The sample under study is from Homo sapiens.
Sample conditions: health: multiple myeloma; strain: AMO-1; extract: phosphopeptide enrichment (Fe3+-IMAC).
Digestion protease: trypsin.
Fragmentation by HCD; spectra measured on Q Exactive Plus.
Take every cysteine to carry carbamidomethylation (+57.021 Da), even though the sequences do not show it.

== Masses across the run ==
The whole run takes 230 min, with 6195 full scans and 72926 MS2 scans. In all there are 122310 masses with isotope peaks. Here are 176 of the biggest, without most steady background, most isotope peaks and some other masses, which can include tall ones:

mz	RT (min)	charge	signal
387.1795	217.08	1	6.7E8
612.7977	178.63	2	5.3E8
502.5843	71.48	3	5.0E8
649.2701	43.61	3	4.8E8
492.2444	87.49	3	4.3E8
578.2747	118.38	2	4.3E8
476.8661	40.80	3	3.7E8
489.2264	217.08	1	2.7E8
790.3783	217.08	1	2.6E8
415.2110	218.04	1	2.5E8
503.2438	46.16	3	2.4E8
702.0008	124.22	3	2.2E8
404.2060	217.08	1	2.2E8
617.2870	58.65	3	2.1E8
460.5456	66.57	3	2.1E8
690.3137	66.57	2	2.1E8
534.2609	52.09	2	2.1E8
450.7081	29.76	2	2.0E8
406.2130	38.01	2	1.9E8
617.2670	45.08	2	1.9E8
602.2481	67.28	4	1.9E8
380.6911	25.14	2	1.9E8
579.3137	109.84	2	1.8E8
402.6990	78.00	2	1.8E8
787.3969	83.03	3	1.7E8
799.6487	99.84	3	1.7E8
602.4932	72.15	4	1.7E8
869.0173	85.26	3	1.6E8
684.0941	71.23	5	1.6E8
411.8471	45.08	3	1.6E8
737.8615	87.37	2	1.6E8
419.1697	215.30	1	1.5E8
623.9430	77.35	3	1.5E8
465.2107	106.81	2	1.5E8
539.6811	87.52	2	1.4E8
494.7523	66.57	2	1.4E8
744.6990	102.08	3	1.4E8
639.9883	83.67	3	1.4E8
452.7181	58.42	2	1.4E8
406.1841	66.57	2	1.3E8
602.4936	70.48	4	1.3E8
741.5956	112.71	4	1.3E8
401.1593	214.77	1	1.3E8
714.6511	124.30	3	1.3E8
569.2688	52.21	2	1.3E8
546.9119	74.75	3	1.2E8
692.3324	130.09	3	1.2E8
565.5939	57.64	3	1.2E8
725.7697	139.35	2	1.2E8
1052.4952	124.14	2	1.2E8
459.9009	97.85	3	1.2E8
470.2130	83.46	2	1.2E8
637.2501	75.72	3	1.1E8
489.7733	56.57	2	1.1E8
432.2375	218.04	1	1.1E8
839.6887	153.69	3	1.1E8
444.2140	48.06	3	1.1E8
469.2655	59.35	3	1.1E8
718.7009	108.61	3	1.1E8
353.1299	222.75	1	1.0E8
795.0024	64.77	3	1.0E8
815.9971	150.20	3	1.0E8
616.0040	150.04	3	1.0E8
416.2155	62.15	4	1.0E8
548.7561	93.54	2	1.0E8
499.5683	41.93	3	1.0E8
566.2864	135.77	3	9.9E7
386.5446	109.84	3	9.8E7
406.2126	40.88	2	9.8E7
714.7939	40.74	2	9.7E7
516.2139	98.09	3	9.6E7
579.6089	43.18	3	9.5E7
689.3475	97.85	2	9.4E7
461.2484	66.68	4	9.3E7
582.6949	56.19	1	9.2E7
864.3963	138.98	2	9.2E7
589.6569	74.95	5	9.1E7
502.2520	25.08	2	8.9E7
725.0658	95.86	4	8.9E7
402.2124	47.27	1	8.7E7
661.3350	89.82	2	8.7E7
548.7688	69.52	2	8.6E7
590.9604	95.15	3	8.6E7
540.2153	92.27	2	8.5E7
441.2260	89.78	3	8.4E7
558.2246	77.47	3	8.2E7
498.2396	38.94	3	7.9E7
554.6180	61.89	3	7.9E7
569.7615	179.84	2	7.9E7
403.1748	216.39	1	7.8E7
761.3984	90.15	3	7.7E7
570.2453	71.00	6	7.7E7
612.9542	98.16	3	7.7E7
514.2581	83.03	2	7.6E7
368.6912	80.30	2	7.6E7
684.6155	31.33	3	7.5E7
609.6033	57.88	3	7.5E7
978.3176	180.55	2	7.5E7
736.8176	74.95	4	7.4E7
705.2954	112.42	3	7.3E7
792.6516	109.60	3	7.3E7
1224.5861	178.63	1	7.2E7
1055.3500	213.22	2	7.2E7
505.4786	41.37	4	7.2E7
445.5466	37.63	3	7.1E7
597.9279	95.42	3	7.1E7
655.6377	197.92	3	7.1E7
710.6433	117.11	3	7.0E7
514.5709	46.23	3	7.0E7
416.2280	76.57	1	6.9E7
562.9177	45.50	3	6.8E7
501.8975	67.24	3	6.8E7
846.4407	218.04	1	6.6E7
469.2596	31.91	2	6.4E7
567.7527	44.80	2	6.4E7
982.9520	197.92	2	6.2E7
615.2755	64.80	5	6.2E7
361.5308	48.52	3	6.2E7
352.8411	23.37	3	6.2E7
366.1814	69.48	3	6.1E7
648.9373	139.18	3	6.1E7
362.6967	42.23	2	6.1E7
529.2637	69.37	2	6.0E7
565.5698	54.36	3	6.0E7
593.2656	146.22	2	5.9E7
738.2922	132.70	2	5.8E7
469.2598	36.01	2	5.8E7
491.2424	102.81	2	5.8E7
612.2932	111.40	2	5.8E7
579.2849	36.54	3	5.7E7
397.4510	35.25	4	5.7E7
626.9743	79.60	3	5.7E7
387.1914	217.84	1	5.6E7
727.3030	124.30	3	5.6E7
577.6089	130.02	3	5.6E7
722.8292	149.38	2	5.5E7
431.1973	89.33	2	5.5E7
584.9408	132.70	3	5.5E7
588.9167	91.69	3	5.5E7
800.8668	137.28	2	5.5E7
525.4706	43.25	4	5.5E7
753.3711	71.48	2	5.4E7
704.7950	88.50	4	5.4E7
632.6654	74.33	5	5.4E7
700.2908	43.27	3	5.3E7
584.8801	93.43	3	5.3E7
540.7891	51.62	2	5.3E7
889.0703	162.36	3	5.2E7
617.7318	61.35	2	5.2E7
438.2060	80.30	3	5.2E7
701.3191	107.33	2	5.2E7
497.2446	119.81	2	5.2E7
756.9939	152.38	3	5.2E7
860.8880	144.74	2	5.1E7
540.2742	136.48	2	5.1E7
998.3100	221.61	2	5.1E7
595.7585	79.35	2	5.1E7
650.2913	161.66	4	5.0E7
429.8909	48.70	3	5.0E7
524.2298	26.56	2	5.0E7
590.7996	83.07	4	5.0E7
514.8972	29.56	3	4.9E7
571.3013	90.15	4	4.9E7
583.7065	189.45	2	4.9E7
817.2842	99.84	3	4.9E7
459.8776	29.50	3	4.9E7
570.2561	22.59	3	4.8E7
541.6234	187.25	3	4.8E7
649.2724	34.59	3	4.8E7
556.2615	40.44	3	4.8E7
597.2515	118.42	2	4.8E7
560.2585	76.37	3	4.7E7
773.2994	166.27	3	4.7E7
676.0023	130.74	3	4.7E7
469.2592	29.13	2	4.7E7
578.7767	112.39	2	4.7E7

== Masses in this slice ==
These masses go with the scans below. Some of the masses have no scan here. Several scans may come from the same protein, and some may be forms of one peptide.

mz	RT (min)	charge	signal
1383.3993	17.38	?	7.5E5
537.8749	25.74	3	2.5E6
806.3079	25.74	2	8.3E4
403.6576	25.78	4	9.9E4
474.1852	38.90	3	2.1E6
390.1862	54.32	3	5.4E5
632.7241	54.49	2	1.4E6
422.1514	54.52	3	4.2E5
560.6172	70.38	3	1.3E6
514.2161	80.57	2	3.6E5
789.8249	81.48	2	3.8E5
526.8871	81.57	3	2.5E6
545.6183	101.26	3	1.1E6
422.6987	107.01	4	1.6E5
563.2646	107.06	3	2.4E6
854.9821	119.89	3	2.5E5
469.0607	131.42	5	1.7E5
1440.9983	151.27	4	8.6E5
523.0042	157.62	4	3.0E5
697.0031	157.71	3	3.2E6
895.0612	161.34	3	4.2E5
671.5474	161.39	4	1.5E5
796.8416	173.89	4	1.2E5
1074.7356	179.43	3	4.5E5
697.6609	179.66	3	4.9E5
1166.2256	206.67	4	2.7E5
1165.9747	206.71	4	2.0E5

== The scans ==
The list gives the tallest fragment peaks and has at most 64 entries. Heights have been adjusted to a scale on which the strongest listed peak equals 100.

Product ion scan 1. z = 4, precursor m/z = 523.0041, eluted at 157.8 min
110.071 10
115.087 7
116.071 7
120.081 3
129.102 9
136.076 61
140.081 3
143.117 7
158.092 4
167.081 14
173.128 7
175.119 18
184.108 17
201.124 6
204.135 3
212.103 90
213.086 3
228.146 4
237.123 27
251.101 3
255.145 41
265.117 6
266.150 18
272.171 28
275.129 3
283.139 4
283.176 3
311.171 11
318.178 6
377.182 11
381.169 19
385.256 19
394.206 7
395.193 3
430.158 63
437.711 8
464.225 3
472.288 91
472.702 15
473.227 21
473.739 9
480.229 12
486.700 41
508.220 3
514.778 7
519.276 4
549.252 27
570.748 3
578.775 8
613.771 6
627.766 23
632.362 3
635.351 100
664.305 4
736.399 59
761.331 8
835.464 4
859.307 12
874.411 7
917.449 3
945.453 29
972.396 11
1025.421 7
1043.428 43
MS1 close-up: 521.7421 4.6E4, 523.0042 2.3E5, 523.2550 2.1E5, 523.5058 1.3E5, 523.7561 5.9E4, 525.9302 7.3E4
Best match: ARHDS[+79.9663]PDLAPNVTYSLPR (very high, 99%)
Source protein: BUD13 homolog (BUD13, Q9BRD0)
Peak labels: imm(H) 110.071 | imm(Y) 136.076 | y1-NH3 158.092 | internal VT-CO 173.128 | y1 175.119 | internal PN-CO 184.108 | internal VT 201.124 | internal PN 212.103 | internal PD 213.086 | b2 228.146 | internal TY-CO 237.123 | internal YS 251.101 | y2-NH3 255.145 | internal TY 265.117 | y2 272.171 | b5-H3PO4(2+) 275.129 | internal APN 283.139 | internal PNV 311.171 | y5(2+) 318.178 | b7-H3PO4(2+) 381.169 | y3 385.256 | b7(2+) 430.158 | b8-H3PO4(2+) 437.711 | y4 472.288 | b9-H3PO4(2+) 473.227 | b4 480.229 | b8(2+) 486.700 | y9-H2O(2+) 514.778 | b5-H3PO4 549.252 | b10(2+) 570.748 | b11-H3PO4(2+) 578.775 | b11(2+) 627.766 | y5 635.351 | y6 736.399 | b7-H3PO4 761.331 | y7 835.464 | b7 859.307 | b8-H3PO4 874.411 | b9-H3PO4 945.453 | b8 972.396 | b9-H2O 1025.421 | b9 1043.428

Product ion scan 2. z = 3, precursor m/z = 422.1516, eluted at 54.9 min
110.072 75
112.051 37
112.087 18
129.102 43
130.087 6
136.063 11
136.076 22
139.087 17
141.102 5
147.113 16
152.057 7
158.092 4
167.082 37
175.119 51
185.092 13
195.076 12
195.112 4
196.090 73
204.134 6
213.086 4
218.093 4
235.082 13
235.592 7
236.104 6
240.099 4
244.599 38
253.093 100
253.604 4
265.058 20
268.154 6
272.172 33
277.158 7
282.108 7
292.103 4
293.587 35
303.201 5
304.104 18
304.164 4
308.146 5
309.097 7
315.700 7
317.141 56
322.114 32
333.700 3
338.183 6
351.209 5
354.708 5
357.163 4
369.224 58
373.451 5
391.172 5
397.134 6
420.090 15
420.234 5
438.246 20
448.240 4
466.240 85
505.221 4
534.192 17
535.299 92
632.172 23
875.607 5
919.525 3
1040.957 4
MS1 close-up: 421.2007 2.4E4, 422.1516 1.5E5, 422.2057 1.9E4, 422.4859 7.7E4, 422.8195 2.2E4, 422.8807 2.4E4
Best match: HDS[+79.9663]PDPS[+79.9663]PPR (very high, 99%)
Source protein: BUD13 homolog (BUD13, Q9BRD0)
Peak labels: imm(H) 110.072 | imm(R-NH3) 112.087 | y1-NH3 158.092 | y1 175.119 | internal PD-CO 185.092 | internal PP 195.112 | internal PD 213.086 | b2-H2O 235.082 | b2 253.093 | internal S[+79.9663]P 265.058 | y5-H3PO4(2+) 268.154 | y2 272.172 | y5(2+) 317.141 | b3-H3PO4 322.114 | y3 369.224 | b3 420.090 | y4-H3PO4 438.246 | b5-H3PO4 534.192 | y5-H3PO4 535.299 | b5 632.172

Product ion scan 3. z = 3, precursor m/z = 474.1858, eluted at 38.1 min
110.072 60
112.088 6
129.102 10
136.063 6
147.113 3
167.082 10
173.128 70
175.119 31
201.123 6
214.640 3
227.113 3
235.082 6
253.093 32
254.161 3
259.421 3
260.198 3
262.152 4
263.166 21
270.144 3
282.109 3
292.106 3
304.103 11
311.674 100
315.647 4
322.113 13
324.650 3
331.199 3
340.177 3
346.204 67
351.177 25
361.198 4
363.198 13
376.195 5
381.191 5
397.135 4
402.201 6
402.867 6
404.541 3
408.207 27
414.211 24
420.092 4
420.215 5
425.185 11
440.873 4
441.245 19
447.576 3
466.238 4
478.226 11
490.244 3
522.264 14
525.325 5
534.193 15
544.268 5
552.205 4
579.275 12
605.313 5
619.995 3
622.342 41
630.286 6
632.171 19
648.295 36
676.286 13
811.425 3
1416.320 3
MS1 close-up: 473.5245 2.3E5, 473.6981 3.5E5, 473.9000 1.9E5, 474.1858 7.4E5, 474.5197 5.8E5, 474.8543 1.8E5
Relative to scan 2, the neutral mass is about 156.10 Da heavier. Shared peaks include that scan's b2, b3, b5 and y1. Moved by the same mass: that scan's y3 to 525.325 (y4 here).
Best match: HDS[+79.9663]PDPS[+79.9663]PPRR (very high, 99%)
Source protein: BUD13 homolog (BUD13, Q9BRD0)
Peak labels: imm(H) 110.072 | imm(R-NH3) 112.088 | y1 175.119 | y3(2+) 214.640 | b2-H2O 235.082 | b2 253.093 | y4(2+) 263.166 | b3-H3PO4 322.113 | y6-H3PO4(2+) 346.204 | b3 420.092 | y4 525.325 | b5-H3PO4 534.193 | b5 632.171

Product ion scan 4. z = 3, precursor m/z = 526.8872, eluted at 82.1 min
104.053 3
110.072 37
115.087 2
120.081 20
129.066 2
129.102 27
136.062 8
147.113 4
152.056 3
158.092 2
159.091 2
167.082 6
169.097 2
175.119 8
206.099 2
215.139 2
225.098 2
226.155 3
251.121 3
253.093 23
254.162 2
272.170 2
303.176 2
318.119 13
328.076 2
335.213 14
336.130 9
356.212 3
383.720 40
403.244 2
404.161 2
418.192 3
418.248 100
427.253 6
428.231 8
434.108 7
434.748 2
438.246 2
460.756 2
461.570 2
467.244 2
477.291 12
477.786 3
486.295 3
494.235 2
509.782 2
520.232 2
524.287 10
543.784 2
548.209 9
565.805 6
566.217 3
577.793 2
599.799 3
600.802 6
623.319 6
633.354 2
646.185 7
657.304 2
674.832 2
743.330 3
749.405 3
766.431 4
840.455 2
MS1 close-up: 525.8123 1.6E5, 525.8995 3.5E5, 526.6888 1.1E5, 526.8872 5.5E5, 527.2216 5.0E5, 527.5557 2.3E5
Best match: HDT[+79.9663]PDPS[+79.9663]PLRGAR (very high, 99%)
Source protein: BUD13 homolog (BUD13, Q9BRD0)
Peak labels: imm(H) 110.072 | internal GA 129.066 | y1-NH3 158.092 | y1 175.119 | a2 225.098 | b2 253.093 | y3 303.176 | y6(2+) 335.213 | b3-H3PO4 336.130 | y8-H3PO4(2+) 418.248 | b3 434.108 | y8(2+) 467.244 | precursor-H3PO4(3+) 494.235 | y10-H3PO4(2+) 524.287 | b5-H3PO4 548.209 | b5 646.185

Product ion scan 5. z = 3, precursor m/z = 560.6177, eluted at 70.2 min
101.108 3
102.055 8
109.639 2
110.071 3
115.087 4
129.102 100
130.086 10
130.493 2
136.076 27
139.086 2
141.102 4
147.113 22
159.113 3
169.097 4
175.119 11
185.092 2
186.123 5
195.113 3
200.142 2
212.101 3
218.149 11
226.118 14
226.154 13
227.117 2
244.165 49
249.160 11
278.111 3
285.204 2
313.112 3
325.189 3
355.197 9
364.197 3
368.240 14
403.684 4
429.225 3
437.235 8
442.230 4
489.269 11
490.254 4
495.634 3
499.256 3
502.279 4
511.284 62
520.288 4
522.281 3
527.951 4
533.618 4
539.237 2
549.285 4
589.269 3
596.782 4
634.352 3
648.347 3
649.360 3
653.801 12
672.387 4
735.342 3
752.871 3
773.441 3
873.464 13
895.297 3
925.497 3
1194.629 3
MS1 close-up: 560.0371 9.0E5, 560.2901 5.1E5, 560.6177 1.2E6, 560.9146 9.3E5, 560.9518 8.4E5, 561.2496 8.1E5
Best match: KRT[+79.9663]PNETTSVLEPK (very high, 98%)
Source protein: Arginine/serine-rich protein PNISR (PNISR, Q8TF01)
Peak labels: a1 101.108 | imm(E) 102.055 | y1-H2O 129.102 | y1-NH3 130.086 | y1 147.113 | y2-H2O 226.154 | y2 244.165 | b2 285.204 | y3-H2O 355.197 | b3-H3PO4 368.240 | b6(2+) 403.684 | b9-H3PO4(2+) 499.256 | b9-H2O(2+) 539.237 | b10-NH3(2+) 589.269 | y6 672.387 | y7 773.441

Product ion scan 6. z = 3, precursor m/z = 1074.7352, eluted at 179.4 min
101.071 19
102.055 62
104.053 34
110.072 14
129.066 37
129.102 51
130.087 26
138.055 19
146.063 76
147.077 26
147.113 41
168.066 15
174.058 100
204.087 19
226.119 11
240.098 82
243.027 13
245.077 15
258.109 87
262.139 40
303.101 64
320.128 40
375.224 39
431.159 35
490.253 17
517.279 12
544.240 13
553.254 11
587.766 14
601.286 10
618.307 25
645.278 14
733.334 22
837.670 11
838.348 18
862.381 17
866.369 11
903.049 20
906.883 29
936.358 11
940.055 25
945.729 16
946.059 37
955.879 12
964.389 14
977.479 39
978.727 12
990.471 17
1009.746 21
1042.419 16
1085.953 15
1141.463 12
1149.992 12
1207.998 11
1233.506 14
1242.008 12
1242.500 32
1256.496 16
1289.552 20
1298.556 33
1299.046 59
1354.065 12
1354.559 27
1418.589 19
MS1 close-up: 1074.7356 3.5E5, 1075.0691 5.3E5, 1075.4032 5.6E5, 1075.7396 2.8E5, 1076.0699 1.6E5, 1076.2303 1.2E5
Best match: [+42.0106]-MEQLS[+79.9663]DEEIDHGAEEDS[+79.9663]DKEDQDLDK (very high, 99%)
Source protein: Ras-associated and pleckstrin homology domains-containing protein 1 (RAPH1, Q70E73)
Peak labels: imm(Q) 101.071 | imm(E) 102.055 | imm(M) 104.053 | imm(H) 110.072 | internal GA 129.066 | y1-H2O 129.102 | y1-NH3 130.087 | a1 146.063 | y1 147.113 | b1 174.058 | internal EQ-H2O 240.098 | internal DE 245.077 | internal EQ 258.109 | y2 262.139 | b2 303.101 | y3 375.224 | b3 431.159 | y4 490.253 | b4 544.240 | y9(2+) 553.254 | y10-H3PO4(2+) 587.766 | y5-NH3 601.286 | y5 618.307 | y11-H3PO4(2+) 645.278 | y6 733.334 | y15-H3PO4(2+) 838.348 | y7 862.381 | y16-H3PO4(2+) 906.883 | y16(2+) 955.879 | y17-H3PO4(2+) 964.389 | y8 990.471 | y20-H3PO4(2+) 1149.992 | y21(2+) 1256.496 | y11-H3PO4 1289.552 | y12-H3PO4 1418.589

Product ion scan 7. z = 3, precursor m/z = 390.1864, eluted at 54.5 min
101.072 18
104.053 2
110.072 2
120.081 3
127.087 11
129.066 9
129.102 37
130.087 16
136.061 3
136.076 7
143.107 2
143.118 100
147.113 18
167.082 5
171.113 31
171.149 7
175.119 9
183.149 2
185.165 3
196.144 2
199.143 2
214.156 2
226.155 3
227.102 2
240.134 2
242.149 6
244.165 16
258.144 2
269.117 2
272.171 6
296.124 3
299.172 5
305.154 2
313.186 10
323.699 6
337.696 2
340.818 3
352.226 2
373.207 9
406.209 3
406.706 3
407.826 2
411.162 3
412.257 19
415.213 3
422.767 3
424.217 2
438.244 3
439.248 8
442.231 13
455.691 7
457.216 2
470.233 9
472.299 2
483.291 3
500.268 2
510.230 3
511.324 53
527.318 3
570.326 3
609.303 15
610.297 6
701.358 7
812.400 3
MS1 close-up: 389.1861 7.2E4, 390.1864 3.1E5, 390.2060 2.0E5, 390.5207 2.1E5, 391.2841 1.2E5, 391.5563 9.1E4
Best match: KPSGLNGEAS[+79.9663]K isolated at M+1 (low, 45%)
Source protein: CD44 antigen (CD44, P16070), if the peptide is right
Peak labels: y1-H2O 129.102 | y1-NH3 130.087 | y1 147.113 | b2 226.155 | b5(2+) 242.149 | b6(2+) 299.172 | b3 313.186 | b5 483.291

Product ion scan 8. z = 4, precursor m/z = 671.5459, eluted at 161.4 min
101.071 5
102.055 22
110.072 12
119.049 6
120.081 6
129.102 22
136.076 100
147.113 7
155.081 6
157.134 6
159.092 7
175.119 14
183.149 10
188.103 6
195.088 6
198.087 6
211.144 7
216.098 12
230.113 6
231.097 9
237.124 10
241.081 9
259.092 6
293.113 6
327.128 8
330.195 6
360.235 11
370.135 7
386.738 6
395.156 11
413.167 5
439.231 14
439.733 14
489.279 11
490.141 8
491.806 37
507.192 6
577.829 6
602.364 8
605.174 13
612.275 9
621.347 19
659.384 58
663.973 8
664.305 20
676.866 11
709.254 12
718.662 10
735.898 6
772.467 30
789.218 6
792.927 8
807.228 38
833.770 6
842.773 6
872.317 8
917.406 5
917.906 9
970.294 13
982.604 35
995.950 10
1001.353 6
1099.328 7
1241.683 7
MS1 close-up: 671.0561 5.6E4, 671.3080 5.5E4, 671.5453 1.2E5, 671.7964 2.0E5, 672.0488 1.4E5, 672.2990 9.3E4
Best match: HGS[+79.9663]GADSDYENTQSGDPLLGLEGKR (very high, 98%)
Source protein: ARF GTPase-activating protein GIT1 (GIT1, Q9Y2X7)
Peak labels: imm(Q) 101.071 | imm(E) 102.055 | imm(H) 110.072 | imm(Y) 136.076 | y1 175.119 | internal PL-CO 183.149 | internal NT-CO 188.103 | b2 195.088 | internal NT-H2O 198.087 | internal PL 211.144 | internal NT 216.098 | internal TQ 230.113 | internal YE 293.113 | y6(2+) 330.195 | y3 360.235 | y7(2+) 386.738 | y4 489.279 | b5 490.141 | y9(2+) 491.806 | b6-H3PO4 507.192 | y11(2+) 577.829 | y5 602.364 | b6 605.174 | y12(2+) 621.347 | y6 659.384 | y13-NH3(2+) 676.866 | b8-H3PO4 709.254 | y14(2+) 735.898 | y7 772.467 | b8-H2O 789.218 | y15(2+) 792.927 | b8 807.228 | b16-NH3(2+) 842.773 | b9-H3PO4 872.317 | b9 970.294 | y9 982.604 | b10-H3PO4 1001.353 | b10 1099.328 | y12 1241.683

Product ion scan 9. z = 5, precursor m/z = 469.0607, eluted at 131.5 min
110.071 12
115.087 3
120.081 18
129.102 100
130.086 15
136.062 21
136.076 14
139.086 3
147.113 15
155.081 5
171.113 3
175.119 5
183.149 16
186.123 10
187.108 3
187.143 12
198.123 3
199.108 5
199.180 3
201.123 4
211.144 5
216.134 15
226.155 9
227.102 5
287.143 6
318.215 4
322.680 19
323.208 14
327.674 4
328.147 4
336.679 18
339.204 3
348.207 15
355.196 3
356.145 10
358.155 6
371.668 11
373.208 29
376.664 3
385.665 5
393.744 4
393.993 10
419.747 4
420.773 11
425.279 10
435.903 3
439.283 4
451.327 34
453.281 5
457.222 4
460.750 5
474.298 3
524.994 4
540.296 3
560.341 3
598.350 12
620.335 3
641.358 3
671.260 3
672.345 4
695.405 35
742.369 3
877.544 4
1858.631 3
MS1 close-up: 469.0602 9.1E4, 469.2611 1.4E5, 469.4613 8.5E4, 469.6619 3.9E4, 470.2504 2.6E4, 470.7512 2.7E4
Best match: SKS[+79.9663]CKVPGLGKPLTLPPKPEK (moderate, 80%) / S[+79.9663]KSCKVPGLGKPLTLPPKPEK (very low, 5%)
The peaks do not settle the modification site.
Source protein: 182 kDa tankyrase-1-binding protein (TNKS1BP1, Q9C0C2)
Peak labels under the best match: y1-H2O 129.102 | y1-NH3 130.086 | y1 147.113 | y3(2+) 187.108 | b2-H2O 198.123 | b2-NH3 199.108 | b2 216.134 | b5-H3PO4(2+) 287.143 | internal PPK 323.208 | b6-H3PO4(2+) 336.679 | y6-H2O(2+) 339.204 | y6(2+) 348.207 | y3-H2O 355.196 | y3 373.208 | b6-H2O(2+) 376.664 | b6(2+) 385.665 | internal PGLGK 453.281 | y10(2+) 560.341 | y5 598.350 | b5 671.260 | b6-H3PO4 672.345 | y6 695.405

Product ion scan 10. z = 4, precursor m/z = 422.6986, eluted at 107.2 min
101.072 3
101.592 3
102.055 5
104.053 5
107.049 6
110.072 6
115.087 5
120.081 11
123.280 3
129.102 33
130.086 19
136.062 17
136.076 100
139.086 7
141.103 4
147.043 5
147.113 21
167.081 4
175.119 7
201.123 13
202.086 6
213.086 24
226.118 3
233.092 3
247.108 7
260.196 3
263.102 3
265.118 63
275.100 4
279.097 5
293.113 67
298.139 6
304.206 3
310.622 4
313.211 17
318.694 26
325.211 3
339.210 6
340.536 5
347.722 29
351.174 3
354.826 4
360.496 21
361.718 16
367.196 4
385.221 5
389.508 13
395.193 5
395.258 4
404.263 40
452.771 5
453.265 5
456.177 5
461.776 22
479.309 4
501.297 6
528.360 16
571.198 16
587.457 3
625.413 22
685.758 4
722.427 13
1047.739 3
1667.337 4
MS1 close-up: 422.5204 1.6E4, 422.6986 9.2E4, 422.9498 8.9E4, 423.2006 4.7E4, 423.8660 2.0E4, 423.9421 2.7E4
Best match: YEYDPDIS[+79.9663]PPRKK (very high, 99%)
Source protein: BUD13 homolog (BUD13, Q9BRD0)
Peak labels: imm(E) 102.055 | y1-H2O 129.102 | y1-NH3 130.086 | imm(Y) 136.076 | y1 147.113 | internal DP 213.086 | a2 265.118 | b2-H2O 275.100 | internal YD 279.097 | b2 293.113 | y5(2+) 313.211 | y6-H3PO4(2+) 347.722 | y7-H3PO4(2+) 404.263 | b3 456.177 | y8-H3PO4(2+) 461.776 | internal PPRK 479.309 | y4 528.360 | b4 571.198 | y5 625.413

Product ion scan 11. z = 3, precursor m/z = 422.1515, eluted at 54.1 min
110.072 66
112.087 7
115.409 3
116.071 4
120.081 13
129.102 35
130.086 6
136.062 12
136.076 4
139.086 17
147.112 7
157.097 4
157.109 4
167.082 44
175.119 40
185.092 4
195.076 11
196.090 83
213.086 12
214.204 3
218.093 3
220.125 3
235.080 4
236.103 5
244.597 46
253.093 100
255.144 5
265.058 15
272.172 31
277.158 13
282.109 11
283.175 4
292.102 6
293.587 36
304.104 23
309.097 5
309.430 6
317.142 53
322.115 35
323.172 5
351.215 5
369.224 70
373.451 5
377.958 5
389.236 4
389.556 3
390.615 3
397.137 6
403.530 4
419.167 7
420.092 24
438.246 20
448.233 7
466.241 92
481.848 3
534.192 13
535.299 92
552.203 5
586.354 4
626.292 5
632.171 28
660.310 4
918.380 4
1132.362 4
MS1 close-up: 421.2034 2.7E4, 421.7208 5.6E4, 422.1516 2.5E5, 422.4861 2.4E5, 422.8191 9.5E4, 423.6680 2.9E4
The same precursor as scan 2. Recurring here: that scan's b2, b3, b5, y1, y2, y3 and y5(2+).
Best match: HDS[+79.9663]PDPS[+79.9663]PPR (very high, 99%)
Source protein: BUD13 homolog (BUD13, Q9BRD0)
Peak labels: imm(H) 110.072 | imm(R-NH3) 112.087 | y1-H2O 157.109 | y1 175.119 | internal PD-CO 185.092 | internal PD 213.086 | b2-H2O 235.080 | b2 253.093 | y2-NH3 255.144 | internal S[+79.9663]P 265.058 | y2 272.172 | y5(2+) 317.142 | b3-H3PO4 322.115 | y3-H2O 351.215 | y3 369.224 | b4-H3PO4 419.167 | b3 420.092 | y4-H3PO4 438.246 | b5-H3PO4 534.192 | y5-H3PO4 535.299 | b5 632.171

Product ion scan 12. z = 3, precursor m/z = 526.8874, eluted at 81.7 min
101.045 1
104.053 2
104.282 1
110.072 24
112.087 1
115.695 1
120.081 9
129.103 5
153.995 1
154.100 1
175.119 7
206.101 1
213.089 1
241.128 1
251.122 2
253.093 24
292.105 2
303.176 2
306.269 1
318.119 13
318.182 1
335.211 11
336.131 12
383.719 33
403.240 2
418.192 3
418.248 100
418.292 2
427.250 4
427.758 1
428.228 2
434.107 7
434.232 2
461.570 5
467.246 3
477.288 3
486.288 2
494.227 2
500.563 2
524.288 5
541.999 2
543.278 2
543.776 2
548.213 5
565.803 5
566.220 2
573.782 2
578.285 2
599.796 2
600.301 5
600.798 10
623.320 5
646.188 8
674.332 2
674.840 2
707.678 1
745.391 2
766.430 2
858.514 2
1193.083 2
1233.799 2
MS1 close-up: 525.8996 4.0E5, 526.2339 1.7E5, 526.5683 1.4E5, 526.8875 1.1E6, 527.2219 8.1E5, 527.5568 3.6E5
The same precursor as scan 4 and at about the same time. The peaks in common include scan 4's b2, b3, b5, y1, y3 and y6(2+).
Best match: HDT[+79.9663]PDPS[+79.9663]PLRGAR (very high, 99%)
Source protein: BUD13 homolog (BUD13, Q9BRD0)
Peak labels: imm(H) 110.072 | imm(R-NH3) 112.087 | y1 175.119 | internal PD 213.089 | b2 253.093 | y3 303.176 | y6(2+) 335.211 | b3-H3PO4 336.131 | y8-H3PO4(2+) 418.248 | b3 434.107 | precursor-H3PO4(3+) 494.227 | y10-H3PO4(2+) 524.288 | b5-H3PO4 548.213 | b5 646.188

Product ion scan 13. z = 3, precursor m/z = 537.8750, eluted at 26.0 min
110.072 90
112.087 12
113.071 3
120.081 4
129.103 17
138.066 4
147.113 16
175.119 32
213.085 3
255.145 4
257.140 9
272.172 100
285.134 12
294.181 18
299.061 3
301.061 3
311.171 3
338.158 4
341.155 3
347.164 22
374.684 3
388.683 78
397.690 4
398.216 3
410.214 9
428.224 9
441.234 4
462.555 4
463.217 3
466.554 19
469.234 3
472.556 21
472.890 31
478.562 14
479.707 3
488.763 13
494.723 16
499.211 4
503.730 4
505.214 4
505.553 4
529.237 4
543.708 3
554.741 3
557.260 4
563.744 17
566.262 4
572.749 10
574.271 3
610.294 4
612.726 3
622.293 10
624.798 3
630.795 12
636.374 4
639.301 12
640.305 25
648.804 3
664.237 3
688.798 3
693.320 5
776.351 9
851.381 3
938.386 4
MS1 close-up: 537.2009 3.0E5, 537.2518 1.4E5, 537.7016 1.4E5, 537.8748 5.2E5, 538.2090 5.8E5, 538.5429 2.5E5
Best match: HFRHDT[+79.9663]PDSS[+79.9663]PR (high, 85%) / HFRHDT[+79.9663]PDS[+79.9663]SPR (very low, 10%)
The peaks do not settle the modification site.
Source protein: BUD13 homolog (BUD13, Q9BRD0)
Peak labels under the best match: imm(H) 110.072 | imm(R-NH3) 112.087 | imm(F) 120.081 | y1 175.119 | internal PD 213.085 | y2-NH3 255.145 | a2 257.140 | y2 272.172 | b2 285.134 | b5-H2O(2+) 338.158 | b5(2+) 347.164 | b6-H3PO4(2+) 388.683 | y4-H3PO4 428.224 | b3 441.234 | b8-H3PO4(2+) 494.723 | precursor-H3PO4(3+) 505.214 | precursor-H3PO4(3+) iso1 505.553 | b8(2+) 543.708 | y6-H3PO4 640.305 | y10(2+) 664.237 | b5 693.320 | b6-H3PO4 776.351

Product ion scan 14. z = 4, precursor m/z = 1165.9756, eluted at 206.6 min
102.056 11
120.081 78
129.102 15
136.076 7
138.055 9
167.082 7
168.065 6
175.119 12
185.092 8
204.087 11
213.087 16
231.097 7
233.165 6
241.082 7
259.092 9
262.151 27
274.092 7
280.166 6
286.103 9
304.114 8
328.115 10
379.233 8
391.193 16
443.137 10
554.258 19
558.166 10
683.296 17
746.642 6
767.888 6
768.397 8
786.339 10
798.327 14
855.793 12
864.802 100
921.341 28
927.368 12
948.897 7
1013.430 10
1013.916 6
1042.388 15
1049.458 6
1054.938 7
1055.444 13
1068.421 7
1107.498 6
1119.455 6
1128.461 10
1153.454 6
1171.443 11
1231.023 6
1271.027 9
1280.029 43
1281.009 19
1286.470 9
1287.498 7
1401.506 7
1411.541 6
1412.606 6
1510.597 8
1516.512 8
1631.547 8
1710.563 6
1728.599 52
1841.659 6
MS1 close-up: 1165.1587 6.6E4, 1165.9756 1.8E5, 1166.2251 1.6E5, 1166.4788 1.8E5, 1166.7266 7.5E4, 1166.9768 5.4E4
Best match: VPS[+79.9663]ISTETEEEEVKEEETETSDLFLPDDDDEDEDEYESR isolated at M+1 (low, 40%) / VPSIS[+79.9663]TETEEEEVKEEETETSDLFLPDDDDEDEDEYESR isolated at M+1 (very low, 25%) / VPSISTET[+79.9663]EEEEVKEEETETSDLFLPDDDDEDEDEYESR isolated at M+1 (very low, 15%) / VPSIST[+79.9663]ETEEEEVKEEETETSDLFLPDDDDEDEDEYESR isolated at M+1 (very low, 15%)
The peaks do not settle the modification site.
Source protein: RNA-binding protein 27 (RBM27, Q9P2N5)
Peak labels under the best match: imm(E) 102.056 | imm(F) 120.081 | imm(Y) 136.076 | y1 175.119 | internal PD-CO 185.092 | internal PD 213.087 | internal TE 231.097 | internal EE-H2O 241.082 | internal EE 259.092 | y2 262.151 | internal TSD-H2O 286.103 | internal TSD 304.114 | internal PDD 328.115 | b4-H3PO4 379.233 | y3 391.193 | internal PDDD 443.137 | y4 554.258 | internal PDDDD 558.166 | y5 683.296 | y6 798.327 | y14-H2O(2+) 855.793 | y14(2+) 864.802 | y15(2+) 921.341 | y7 927.368 | b16(2+) 948.897 | b17(2+) 1013.430 | y8 1042.388 | b18-H2O(2+) 1054.938 | b18-NH3(2+) 1055.444 | b19-H2O(2+) 1119.455 | b19(2+) 1128.461 | b10 1153.454 | y9 1171.443 | b22-H3PO4(2+) 1231.023 | b22-H2O(2+) 1271.027 | b22(2+) 1280.029 | y10 1286.470 | y11 1401.506 | b12 1411.541 | b13 1510.597 | y12 1516.512 | y13 1631.547 | y14-H2O 1710.563 | y14 1728.599 | y15 1841.659

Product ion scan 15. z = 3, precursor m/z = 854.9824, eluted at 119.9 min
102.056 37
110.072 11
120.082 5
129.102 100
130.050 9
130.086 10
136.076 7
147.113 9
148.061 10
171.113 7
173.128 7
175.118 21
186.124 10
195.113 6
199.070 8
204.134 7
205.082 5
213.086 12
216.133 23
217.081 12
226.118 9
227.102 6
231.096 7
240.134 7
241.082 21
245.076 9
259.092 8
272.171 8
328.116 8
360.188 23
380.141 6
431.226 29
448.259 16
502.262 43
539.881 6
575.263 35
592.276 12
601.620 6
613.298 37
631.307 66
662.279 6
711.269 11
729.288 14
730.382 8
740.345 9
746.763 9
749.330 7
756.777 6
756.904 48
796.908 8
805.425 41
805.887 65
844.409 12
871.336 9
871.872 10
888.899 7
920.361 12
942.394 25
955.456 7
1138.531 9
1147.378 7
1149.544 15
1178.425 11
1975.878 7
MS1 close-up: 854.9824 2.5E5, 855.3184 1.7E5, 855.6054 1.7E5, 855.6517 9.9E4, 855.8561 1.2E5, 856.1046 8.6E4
Best match: SKFDS[+79.9663]DEEEEDTENVEAAS[+79.9663]SGK (low, 55%) / SKFDS[+79.9663]DEEEEDTENVEAASS[+79.9663]GK (very low, 35%)
The peaks do not settle the modification site.
Source protein: Arginine/serine-rich protein PNISR (PNISR, Q8TF01)
Peak labels under the best match: imm(E) 102.056 | imm(F) 120.082 | y1-H2O 129.102 | y1-NH3 130.086 | y1 147.113 | y2-H2O 186.124 | y2 204.134 | b2 216.133 | y4-H3PO4 360.188 | y5-H3PO4 431.226 | y6-H3PO4 502.262 | y7-H3PO4 631.307 | b6-H3PO4 662.279 | y7-H2O 711.269 | y7 729.288 | y8-H3PO4 730.382 | b12(2+) 746.763 | y9-H3PO4 844.409 | b8-H3PO4 920.361 | y9 942.394 | b9 1147.378 | b10-H3PO4 1178.425

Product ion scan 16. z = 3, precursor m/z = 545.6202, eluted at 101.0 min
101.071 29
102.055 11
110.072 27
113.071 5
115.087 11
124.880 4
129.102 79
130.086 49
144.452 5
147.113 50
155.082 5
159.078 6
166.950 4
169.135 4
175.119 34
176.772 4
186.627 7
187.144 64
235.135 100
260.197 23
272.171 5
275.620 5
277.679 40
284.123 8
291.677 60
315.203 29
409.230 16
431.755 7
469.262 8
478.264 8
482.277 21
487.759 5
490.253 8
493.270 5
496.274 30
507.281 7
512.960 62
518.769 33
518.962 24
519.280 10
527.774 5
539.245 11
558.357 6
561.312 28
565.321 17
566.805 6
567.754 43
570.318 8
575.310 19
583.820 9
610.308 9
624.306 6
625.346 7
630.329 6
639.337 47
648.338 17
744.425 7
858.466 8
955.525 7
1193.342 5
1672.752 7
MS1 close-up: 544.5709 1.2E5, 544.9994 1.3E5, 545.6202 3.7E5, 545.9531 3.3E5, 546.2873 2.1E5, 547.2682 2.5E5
Best match: RRSS[+79.9663]LPNGEGLQLK (moderate, 65%) / RRS[+79.9663]SLPNGEGLQLK (very low, 30%)
The peaks do not settle the modification site.
Source protein: Protein phosphatase 1H (PPM1H, Q9ULR3)
Peak labels under the best match: imm(Q) 101.071 | imm(E) 102.055 | y1-H2O 129.102 | y1-NH3 130.086 | y1 147.113 | b4-H3PO4(2+) 235.135 | y2 260.197 | b4(2+) 284.123 | b5-H3PO4(2+) 291.677 | b4-H3PO4 469.262 | y9(2+) 478.264 | b9-H3PO4(2+) 490.253 | precursor-H3PO4(3+) 512.960 | b10-H3PO4(2+) 518.769 | b9(2+) 539.245 | y5 558.357 | b10(2+) 567.754 | b11-H3PO4(2+) 575.310 | b11(2+) 624.306 | b12-H3PO4(2+) 639.337 | y7 744.425 | y8 858.466 | y9 955.525

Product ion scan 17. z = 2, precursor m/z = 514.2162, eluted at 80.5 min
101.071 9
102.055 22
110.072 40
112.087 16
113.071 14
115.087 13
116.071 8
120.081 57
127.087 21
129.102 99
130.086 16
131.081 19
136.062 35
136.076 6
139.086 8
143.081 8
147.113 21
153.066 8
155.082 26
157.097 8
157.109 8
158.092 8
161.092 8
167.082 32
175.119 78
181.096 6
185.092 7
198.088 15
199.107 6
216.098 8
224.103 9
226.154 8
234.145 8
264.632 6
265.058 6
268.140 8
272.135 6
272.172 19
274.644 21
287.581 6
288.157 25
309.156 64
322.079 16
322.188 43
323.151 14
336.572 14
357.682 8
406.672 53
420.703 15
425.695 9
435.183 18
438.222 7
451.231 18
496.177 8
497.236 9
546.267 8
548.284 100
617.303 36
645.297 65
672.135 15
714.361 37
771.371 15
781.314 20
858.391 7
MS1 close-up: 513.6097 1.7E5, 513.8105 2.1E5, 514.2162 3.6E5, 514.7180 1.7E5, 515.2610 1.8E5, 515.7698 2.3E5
Best match: ASGPS[+79.9663]PEFR (very high, 99%)
Source protein: Zinc finger protein 275 (ZNF275, Q9NSD4)
Peak labels: imm(E) 102.055 | imm(R-NH3) 112.087 | imm(F) 120.081 | internal GP-CO 127.087 | a2 131.081 | internal GP 155.082 | y1-H2O 157.109 | y1-NH3 158.092 | y1 175.119 | b3-H2O 198.088 | b3 216.098 | internal PS[+79.9663] 265.058 | y4(2+) 274.644 | y5-H3PO4(2+) 309.156 | internal GPS[+79.9663] 322.079 | y2 322.188 | y6-H3PO4(2+) 357.682 | y6(2+) 406.672 | y7(2+) 435.183 | y3 451.231 | y4 548.284 | y5-H3PO4 617.303 | y6-H3PO4 714.361 | y7-H3PO4 771.371

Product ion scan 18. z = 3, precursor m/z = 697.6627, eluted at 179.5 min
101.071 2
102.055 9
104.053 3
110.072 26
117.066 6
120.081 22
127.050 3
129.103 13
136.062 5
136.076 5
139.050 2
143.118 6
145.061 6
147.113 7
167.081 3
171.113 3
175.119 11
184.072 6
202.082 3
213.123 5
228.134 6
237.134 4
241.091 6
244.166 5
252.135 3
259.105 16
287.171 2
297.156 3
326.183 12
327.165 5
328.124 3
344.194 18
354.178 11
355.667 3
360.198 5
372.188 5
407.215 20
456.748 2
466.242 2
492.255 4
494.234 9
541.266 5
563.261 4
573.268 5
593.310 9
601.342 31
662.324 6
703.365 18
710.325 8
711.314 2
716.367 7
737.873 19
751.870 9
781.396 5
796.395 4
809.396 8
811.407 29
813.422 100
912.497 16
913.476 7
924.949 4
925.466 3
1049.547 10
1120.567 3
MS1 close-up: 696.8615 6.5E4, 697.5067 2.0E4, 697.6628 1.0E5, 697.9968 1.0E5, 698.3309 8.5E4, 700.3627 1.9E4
Best match: GSGGLFS[+79.9663]PSTAHVPDGALGQR (very high, 98%)
Source protein: 182 kDa tankyrase-1-binding protein (TNKS1BP1, Q9C0C2)
Peak labels: imm(Q) 101.071 | imm(H) 110.072 | a2 117.066 | imm(F) 120.081 | b2-H2O 127.050 | internal GL-CO 143.118 | b2 145.061 | internal GL 171.113 | y1 175.119 | b3-H2O 184.072 | b3 202.082 | internal GGL 228.134 | internal HV 237.134 | b4-H2O 241.091 | b4 259.105 | a5 344.194 | b5-H2O 354.178 | y3 360.198 | b5 372.188 | y8(2+) 407.215 | y9(2+) 456.748 | internal PSTAH 494.234 | y6 601.342 | y14(2+) 703.365 | y7 716.367 | y15-H3PO4(2+) 737.873 | y8-NH3 796.395 | y16-H3PO4(2+) 811.407 | y8 813.422 | y9 912.497 | y10 1049.547

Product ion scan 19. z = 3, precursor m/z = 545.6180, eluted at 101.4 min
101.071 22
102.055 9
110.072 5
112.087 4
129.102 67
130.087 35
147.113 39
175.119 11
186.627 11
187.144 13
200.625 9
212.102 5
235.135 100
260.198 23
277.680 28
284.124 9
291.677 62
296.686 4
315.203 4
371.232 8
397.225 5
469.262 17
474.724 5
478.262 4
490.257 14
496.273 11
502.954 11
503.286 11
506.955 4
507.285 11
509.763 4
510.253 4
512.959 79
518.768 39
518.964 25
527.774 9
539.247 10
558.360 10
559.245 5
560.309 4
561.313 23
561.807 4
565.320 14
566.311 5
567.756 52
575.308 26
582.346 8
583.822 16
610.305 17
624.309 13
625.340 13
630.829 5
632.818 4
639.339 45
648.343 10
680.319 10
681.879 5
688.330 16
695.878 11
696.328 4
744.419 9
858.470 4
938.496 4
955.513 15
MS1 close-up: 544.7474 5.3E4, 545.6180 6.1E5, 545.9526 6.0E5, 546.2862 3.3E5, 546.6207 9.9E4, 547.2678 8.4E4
Best match: RRSS[+79.9663]LPNGEGLQLK (moderate, 70%) / RRS[+79.9663]SLPNGEGLQLK (very low, 25%)
The peaks do not settle the modification site.
Source protein: Protein phosphatase 1H (PPM1H, Q9ULR3)
Peak labels under the best match: imm(Q) 101.071 | imm(E) 102.055 | imm(R-NH3) 112.087 | y1-H2O 129.102 | y1-NH3 130.087 | y1 147.113 | b3(2+) 200.625 | internal PN 212.102 | b4-H3PO4(2+) 235.135 | y2 260.198 | b4(2+) 284.124 | b5-H3PO4(2+) 291.677 | y3-NH3 371.232 | b7-H3PO4(2+) 397.225 | b4-H3PO4 469.262 | b8(2+) 474.724 | y9(2+) 478.262 | b9-H3PO4(2+) 490.257 | precursor-H3PO4(3+) 512.959 | b10-H3PO4(2+) 518.768 | b9(2+) 539.247 | y5 558.360 | b10-NH3(2+) 559.245 | b10(2+) 567.756 | b11-H3PO4(2+) 575.308 | b5-H3PO4 582.346 | b11(2+) 624.309 | b12-H3PO4(2+) 639.339 | b5 680.319 | b12(2+) 688.330 | b13-H3PO4(2+) 695.878 | y7 744.419 | y8 858.470 | y9-NH3 938.496 | y9 955.513

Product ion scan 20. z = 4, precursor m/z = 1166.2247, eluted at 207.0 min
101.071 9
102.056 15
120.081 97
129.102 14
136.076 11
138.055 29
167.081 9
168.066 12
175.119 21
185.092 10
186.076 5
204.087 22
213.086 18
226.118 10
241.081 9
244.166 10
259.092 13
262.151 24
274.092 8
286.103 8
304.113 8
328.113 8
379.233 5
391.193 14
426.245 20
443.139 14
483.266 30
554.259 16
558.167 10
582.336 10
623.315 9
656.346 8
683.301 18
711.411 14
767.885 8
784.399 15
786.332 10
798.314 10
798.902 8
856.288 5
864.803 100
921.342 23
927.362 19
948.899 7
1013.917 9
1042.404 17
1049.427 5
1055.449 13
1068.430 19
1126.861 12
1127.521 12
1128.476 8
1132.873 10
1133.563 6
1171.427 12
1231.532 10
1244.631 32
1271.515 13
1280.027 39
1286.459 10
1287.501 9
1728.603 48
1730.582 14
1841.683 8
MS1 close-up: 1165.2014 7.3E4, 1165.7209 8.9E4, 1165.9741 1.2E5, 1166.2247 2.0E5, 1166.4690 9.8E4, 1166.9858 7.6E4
Best match: VPS[+79.9663]ISTETEEEEVKEEETETSDLFLPDDDDEDEDEYESR isolated at M+2 (very low, 35%) / VPSIS[+79.9663]TETEEEEVKEEETETSDLFLPDDDDEDEDEYESR isolated at M+2 (very low, 25%) / VPSISTET[+79.9663]EEEEVKEEETETSDLFLPDDDDEDEDEYESR isolated at M+2 (very low, 10%) / VPSIST[+79.9663]ETEEEEVKEEETETSDLFLPDDDDEDEDEYESR isolated at M+2 (very low, 10%)
The peaks do not settle the modification site.
Source protein: RNA-binding protein 27 (RBM27, Q9P2N5), if the peptide is right
Peak labels under the best match: imm(E) 102.056 | imm(F) 120.081 | imm(Y) 136.076 | y1 175.119 | internal PD-CO 185.092 | internal PD 213.086 | internal EE-H2O 241.081 | internal EE 259.092 | y2 262.151 | internal TSD-H2O 286.103 | internal TSD 304.113 | internal PDD 328.113 | b4-H3PO4 379.233 | y3 391.193 | internal PDDD 443.139 | y4 554.259 | internal PDDDD 558.167 | y5 683.301 | y6 798.314 | y14-NH3(2+) 856.288 | y14(2+) 864.803 | y15(2+) 921.342 | y7 927.362 | b16(2+) 948.899 | y8 1042.404 | b18-NH3(2+) 1055.449 | b19(2+) 1128.476 | y9 1171.427 | b22-NH3(2+) 1271.515 | b22(2+) 1280.027 | y10 1286.459 | y14 1728.603 | y15 1841.683

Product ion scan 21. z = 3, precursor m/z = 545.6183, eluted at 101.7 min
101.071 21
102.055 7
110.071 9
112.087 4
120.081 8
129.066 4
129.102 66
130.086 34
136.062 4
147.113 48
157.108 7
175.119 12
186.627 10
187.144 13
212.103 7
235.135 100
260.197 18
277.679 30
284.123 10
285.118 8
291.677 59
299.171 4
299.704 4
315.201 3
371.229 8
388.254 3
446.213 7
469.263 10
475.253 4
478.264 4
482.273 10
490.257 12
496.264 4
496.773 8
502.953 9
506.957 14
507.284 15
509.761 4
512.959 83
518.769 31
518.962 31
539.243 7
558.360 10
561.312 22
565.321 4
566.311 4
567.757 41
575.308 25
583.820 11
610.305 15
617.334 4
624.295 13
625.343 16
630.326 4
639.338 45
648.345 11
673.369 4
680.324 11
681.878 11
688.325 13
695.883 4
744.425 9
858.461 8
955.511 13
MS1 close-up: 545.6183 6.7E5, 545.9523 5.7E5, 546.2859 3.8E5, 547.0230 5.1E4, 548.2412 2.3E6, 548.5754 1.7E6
Best match: RRSS[+79.9663]LPNGEGLQLK (low, 55%) / RRS[+79.9663]SLPNGEGLQLK (low, 45%)
The peaks do not settle the modification site.
Source protein: Protein phosphatase 1H (PPM1H, Q9ULR3)
Peak labels under the best match: imm(Q) 101.071 | imm(E) 102.055 | imm(R-NH3) 112.087 | y1-H2O 129.102 | y1-NH3 130.086 | y1 147.113 | b2(2+) 157.108 | internal PN 212.103 | b4-H3PO4(2+) 235.135 | y2 260.197 | b4(2+) 284.123 | b5-H3PO4(2+) 291.677 | internal GLQ 299.171 | y3-NH3 371.229 | y3 388.254 | b7(2+) 446.213 | b4-H3PO4 469.263 | y9(2+) 478.264 | b9-H3PO4(2+) 490.257 | precursor-H3PO4(3+) 512.959 | b10-H3PO4(2+) 518.769 | b9(2+) 539.243 | y5 558.360 | b10(2+) 567.757 | b11-H3PO4(2+) 575.308 | b11(2+) 624.295 | b12-H3PO4(2+) 639.338 | b5 680.324 | b12(2+) 688.325 | b13-H3PO4(2+) 695.883 | y7 744.425 | y8 858.461 | y9 955.511

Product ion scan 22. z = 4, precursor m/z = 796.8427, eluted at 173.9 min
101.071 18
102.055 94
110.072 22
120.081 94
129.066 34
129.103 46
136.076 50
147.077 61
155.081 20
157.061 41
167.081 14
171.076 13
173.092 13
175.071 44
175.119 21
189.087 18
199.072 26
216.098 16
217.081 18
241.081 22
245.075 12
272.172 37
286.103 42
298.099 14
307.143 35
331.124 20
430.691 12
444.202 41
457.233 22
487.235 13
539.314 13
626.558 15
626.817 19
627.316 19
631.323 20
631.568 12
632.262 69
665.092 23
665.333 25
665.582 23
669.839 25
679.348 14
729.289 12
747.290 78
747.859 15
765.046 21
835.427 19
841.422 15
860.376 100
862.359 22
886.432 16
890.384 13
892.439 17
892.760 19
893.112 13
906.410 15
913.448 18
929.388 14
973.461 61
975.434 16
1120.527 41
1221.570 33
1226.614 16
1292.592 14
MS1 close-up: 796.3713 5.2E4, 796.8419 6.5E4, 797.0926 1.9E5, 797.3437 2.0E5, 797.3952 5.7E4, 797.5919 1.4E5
Best match: SSEGSQQRS[+79.9663]PSYTNDSTATFIIDGMHCK (low, 55%) / SSEGSQQRSPS[+79.9663]YTNDSTATFIIDGMHCK (very low, 15%) / SSEGS[+79.9663]QQRSPSYTNDSTATFIIDGMHCK (very low, 5%) / SSEGSQQRSPSYTNDS[+79.9663]TATFIIDGMHCK (very low, 5%)
The peaks do not settle the modification site.
Source protein: Copper-transporting ATPase 1 (ATP7A, Q04656), if the peptide is right
Peak labels under the best match: imm(Q) 101.071 | imm(E) 102.055 | imm(H) 110.072 | imm(F) 120.081 | y1-H2O 129.103 | imm(Y) 136.076 | a2 147.077 | internal TA-H2O 155.081 | b2-H2O 157.061 | internal ST-H2O 171.076 | internal TA 173.092 | b2 175.071 | internal ST 189.087 | internal SE-H2O 199.072 | internal SQ 216.098 | internal SE 217.081 | b3-H2O 286.103 | internal HC 298.099 | y2 307.143 | internal TND 331.124 | b8(2+) 430.691 | y3 444.202 | y8(2+) 487.235 | y5 632.262 | y6-H2O 729.289 | y6 747.290 | b8 860.376 | y8 973.461 | y9 1120.527 | y10 1221.570 | y11 1292.592

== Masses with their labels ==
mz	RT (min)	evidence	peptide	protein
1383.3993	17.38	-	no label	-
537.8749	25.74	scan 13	HFRHDT[+79.9663]PDSS[+79.9663]PR (site uncertain)	BUD13
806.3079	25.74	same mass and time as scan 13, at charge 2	HFRHDT[+79.9663]PDSS[+79.9663]PR (site uncertain)	BUD13
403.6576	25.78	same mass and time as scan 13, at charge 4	HFRHDT[+79.9663]PDSS[+79.9663]PR (site uncertain)	BUD13
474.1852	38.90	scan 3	HDS[+79.9663]PDPS[+79.9663]PPRR	BUD13
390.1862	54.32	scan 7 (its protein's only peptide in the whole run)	KPSGLNGEAS[+79.9663]K isolated at M+1 (only a guess)	CD44, if the peptide is right (rests on one peptide)
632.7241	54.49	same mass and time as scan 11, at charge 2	HDS[+79.9663]PDPS[+79.9663]PPR	BUD13
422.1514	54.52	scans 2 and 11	HDS[+79.9663]PDPS[+79.9663]PPR	BUD13
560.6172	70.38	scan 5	KRT[+79.9663]PNETTSVLEPK	PNISR
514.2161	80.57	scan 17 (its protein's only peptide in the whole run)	ASGPS[+79.9663]PEFR	ZNF275 (rests on one peptide)
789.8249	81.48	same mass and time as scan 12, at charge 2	HDT[+79.9663]PDPS[+79.9663]PLRGAR	BUD13
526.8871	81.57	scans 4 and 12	HDT[+79.9663]PDPS[+79.9663]PLRGAR	BUD13
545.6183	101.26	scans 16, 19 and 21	RRSS[+79.9663]LPNGEGLQLK (site uncertain)	PPM1H
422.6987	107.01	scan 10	YEYDPDIS[+79.9663]PPRKK	BUD13
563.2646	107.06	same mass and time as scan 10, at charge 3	YEYDPDIS[+79.9663]PPRKK	BUD13
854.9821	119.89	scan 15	SKFDS[+79.9663]DEEEEDTENVEAAS[+79.9663]SGK (site uncertain)	PNISR
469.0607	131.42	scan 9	SKS[+79.9663]CKVPGLGKPLTLPPKPEK (site uncertain)	TNKS1BP1
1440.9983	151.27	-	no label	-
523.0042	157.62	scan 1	ARHDS[+79.9663]PDLAPNVTYSLPR	BUD13
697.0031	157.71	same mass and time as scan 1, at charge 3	ARHDS[+79.9663]PDLAPNVTYSLPR	BUD13
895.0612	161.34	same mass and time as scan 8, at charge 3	HGS[+79.9663]GADSDYENTQSGDPLLGLEGKR	GIT1
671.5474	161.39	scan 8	HGS[+79.9663]GADSDYENTQSGDPLLGLEGKR	GIT1
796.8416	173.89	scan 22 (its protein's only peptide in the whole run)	SSEGSQQRS[+79.9663]PSYTNDSTATFIIDGMHCK (uncertain)	ATP7A, if the peptide is right (rests on one peptide)
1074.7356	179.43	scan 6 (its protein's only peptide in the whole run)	[+42.0106]-MEQLS[+79.9663]DEEIDHGAEEDS[+79.9663]DKEDQDLDK	RAPH1 (rests on one peptide)
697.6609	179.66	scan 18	GSGGLFS[+79.9663]PSTAHVPDGALGQR	TNKS1BP1
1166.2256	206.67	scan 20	VPS[+79.9663]ISTETEEEEVKEEETETSDLFLPDDDDEDEDEYESR isolated at M+2 (only a guess)	RBM27, if the peptide is right
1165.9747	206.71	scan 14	VPS[+79.9663]ISTETEEEEVKEEETETSDLFLPDDDDEDEDEYESR isolated at M+1 (site uncertain)	RBM27

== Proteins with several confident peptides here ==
- Scans 1, 2, 3, 4, 10, 11, 12 and 13: 6 peptides of BUD13 homolog (BUD13, Q9BRD0). These scans cover residues 118-129, 157-169, 195-205, 267-284 and 318-330 of its 619 residues.
- Scans 5 and 15: 2 peptides of Arginine/serine-rich protein PNISR (PNISR, Q8TF01). These scans cover residues 286-307 and 483-496 of its 805 residues.
- Scans 9 and 18: 2 peptides of 182 kDa tankyrase-1-binding protein (TNKS1BP1, Q9C0C2). These scans cover residues 1023-1043 and 1687-1707 of its 1729 residues.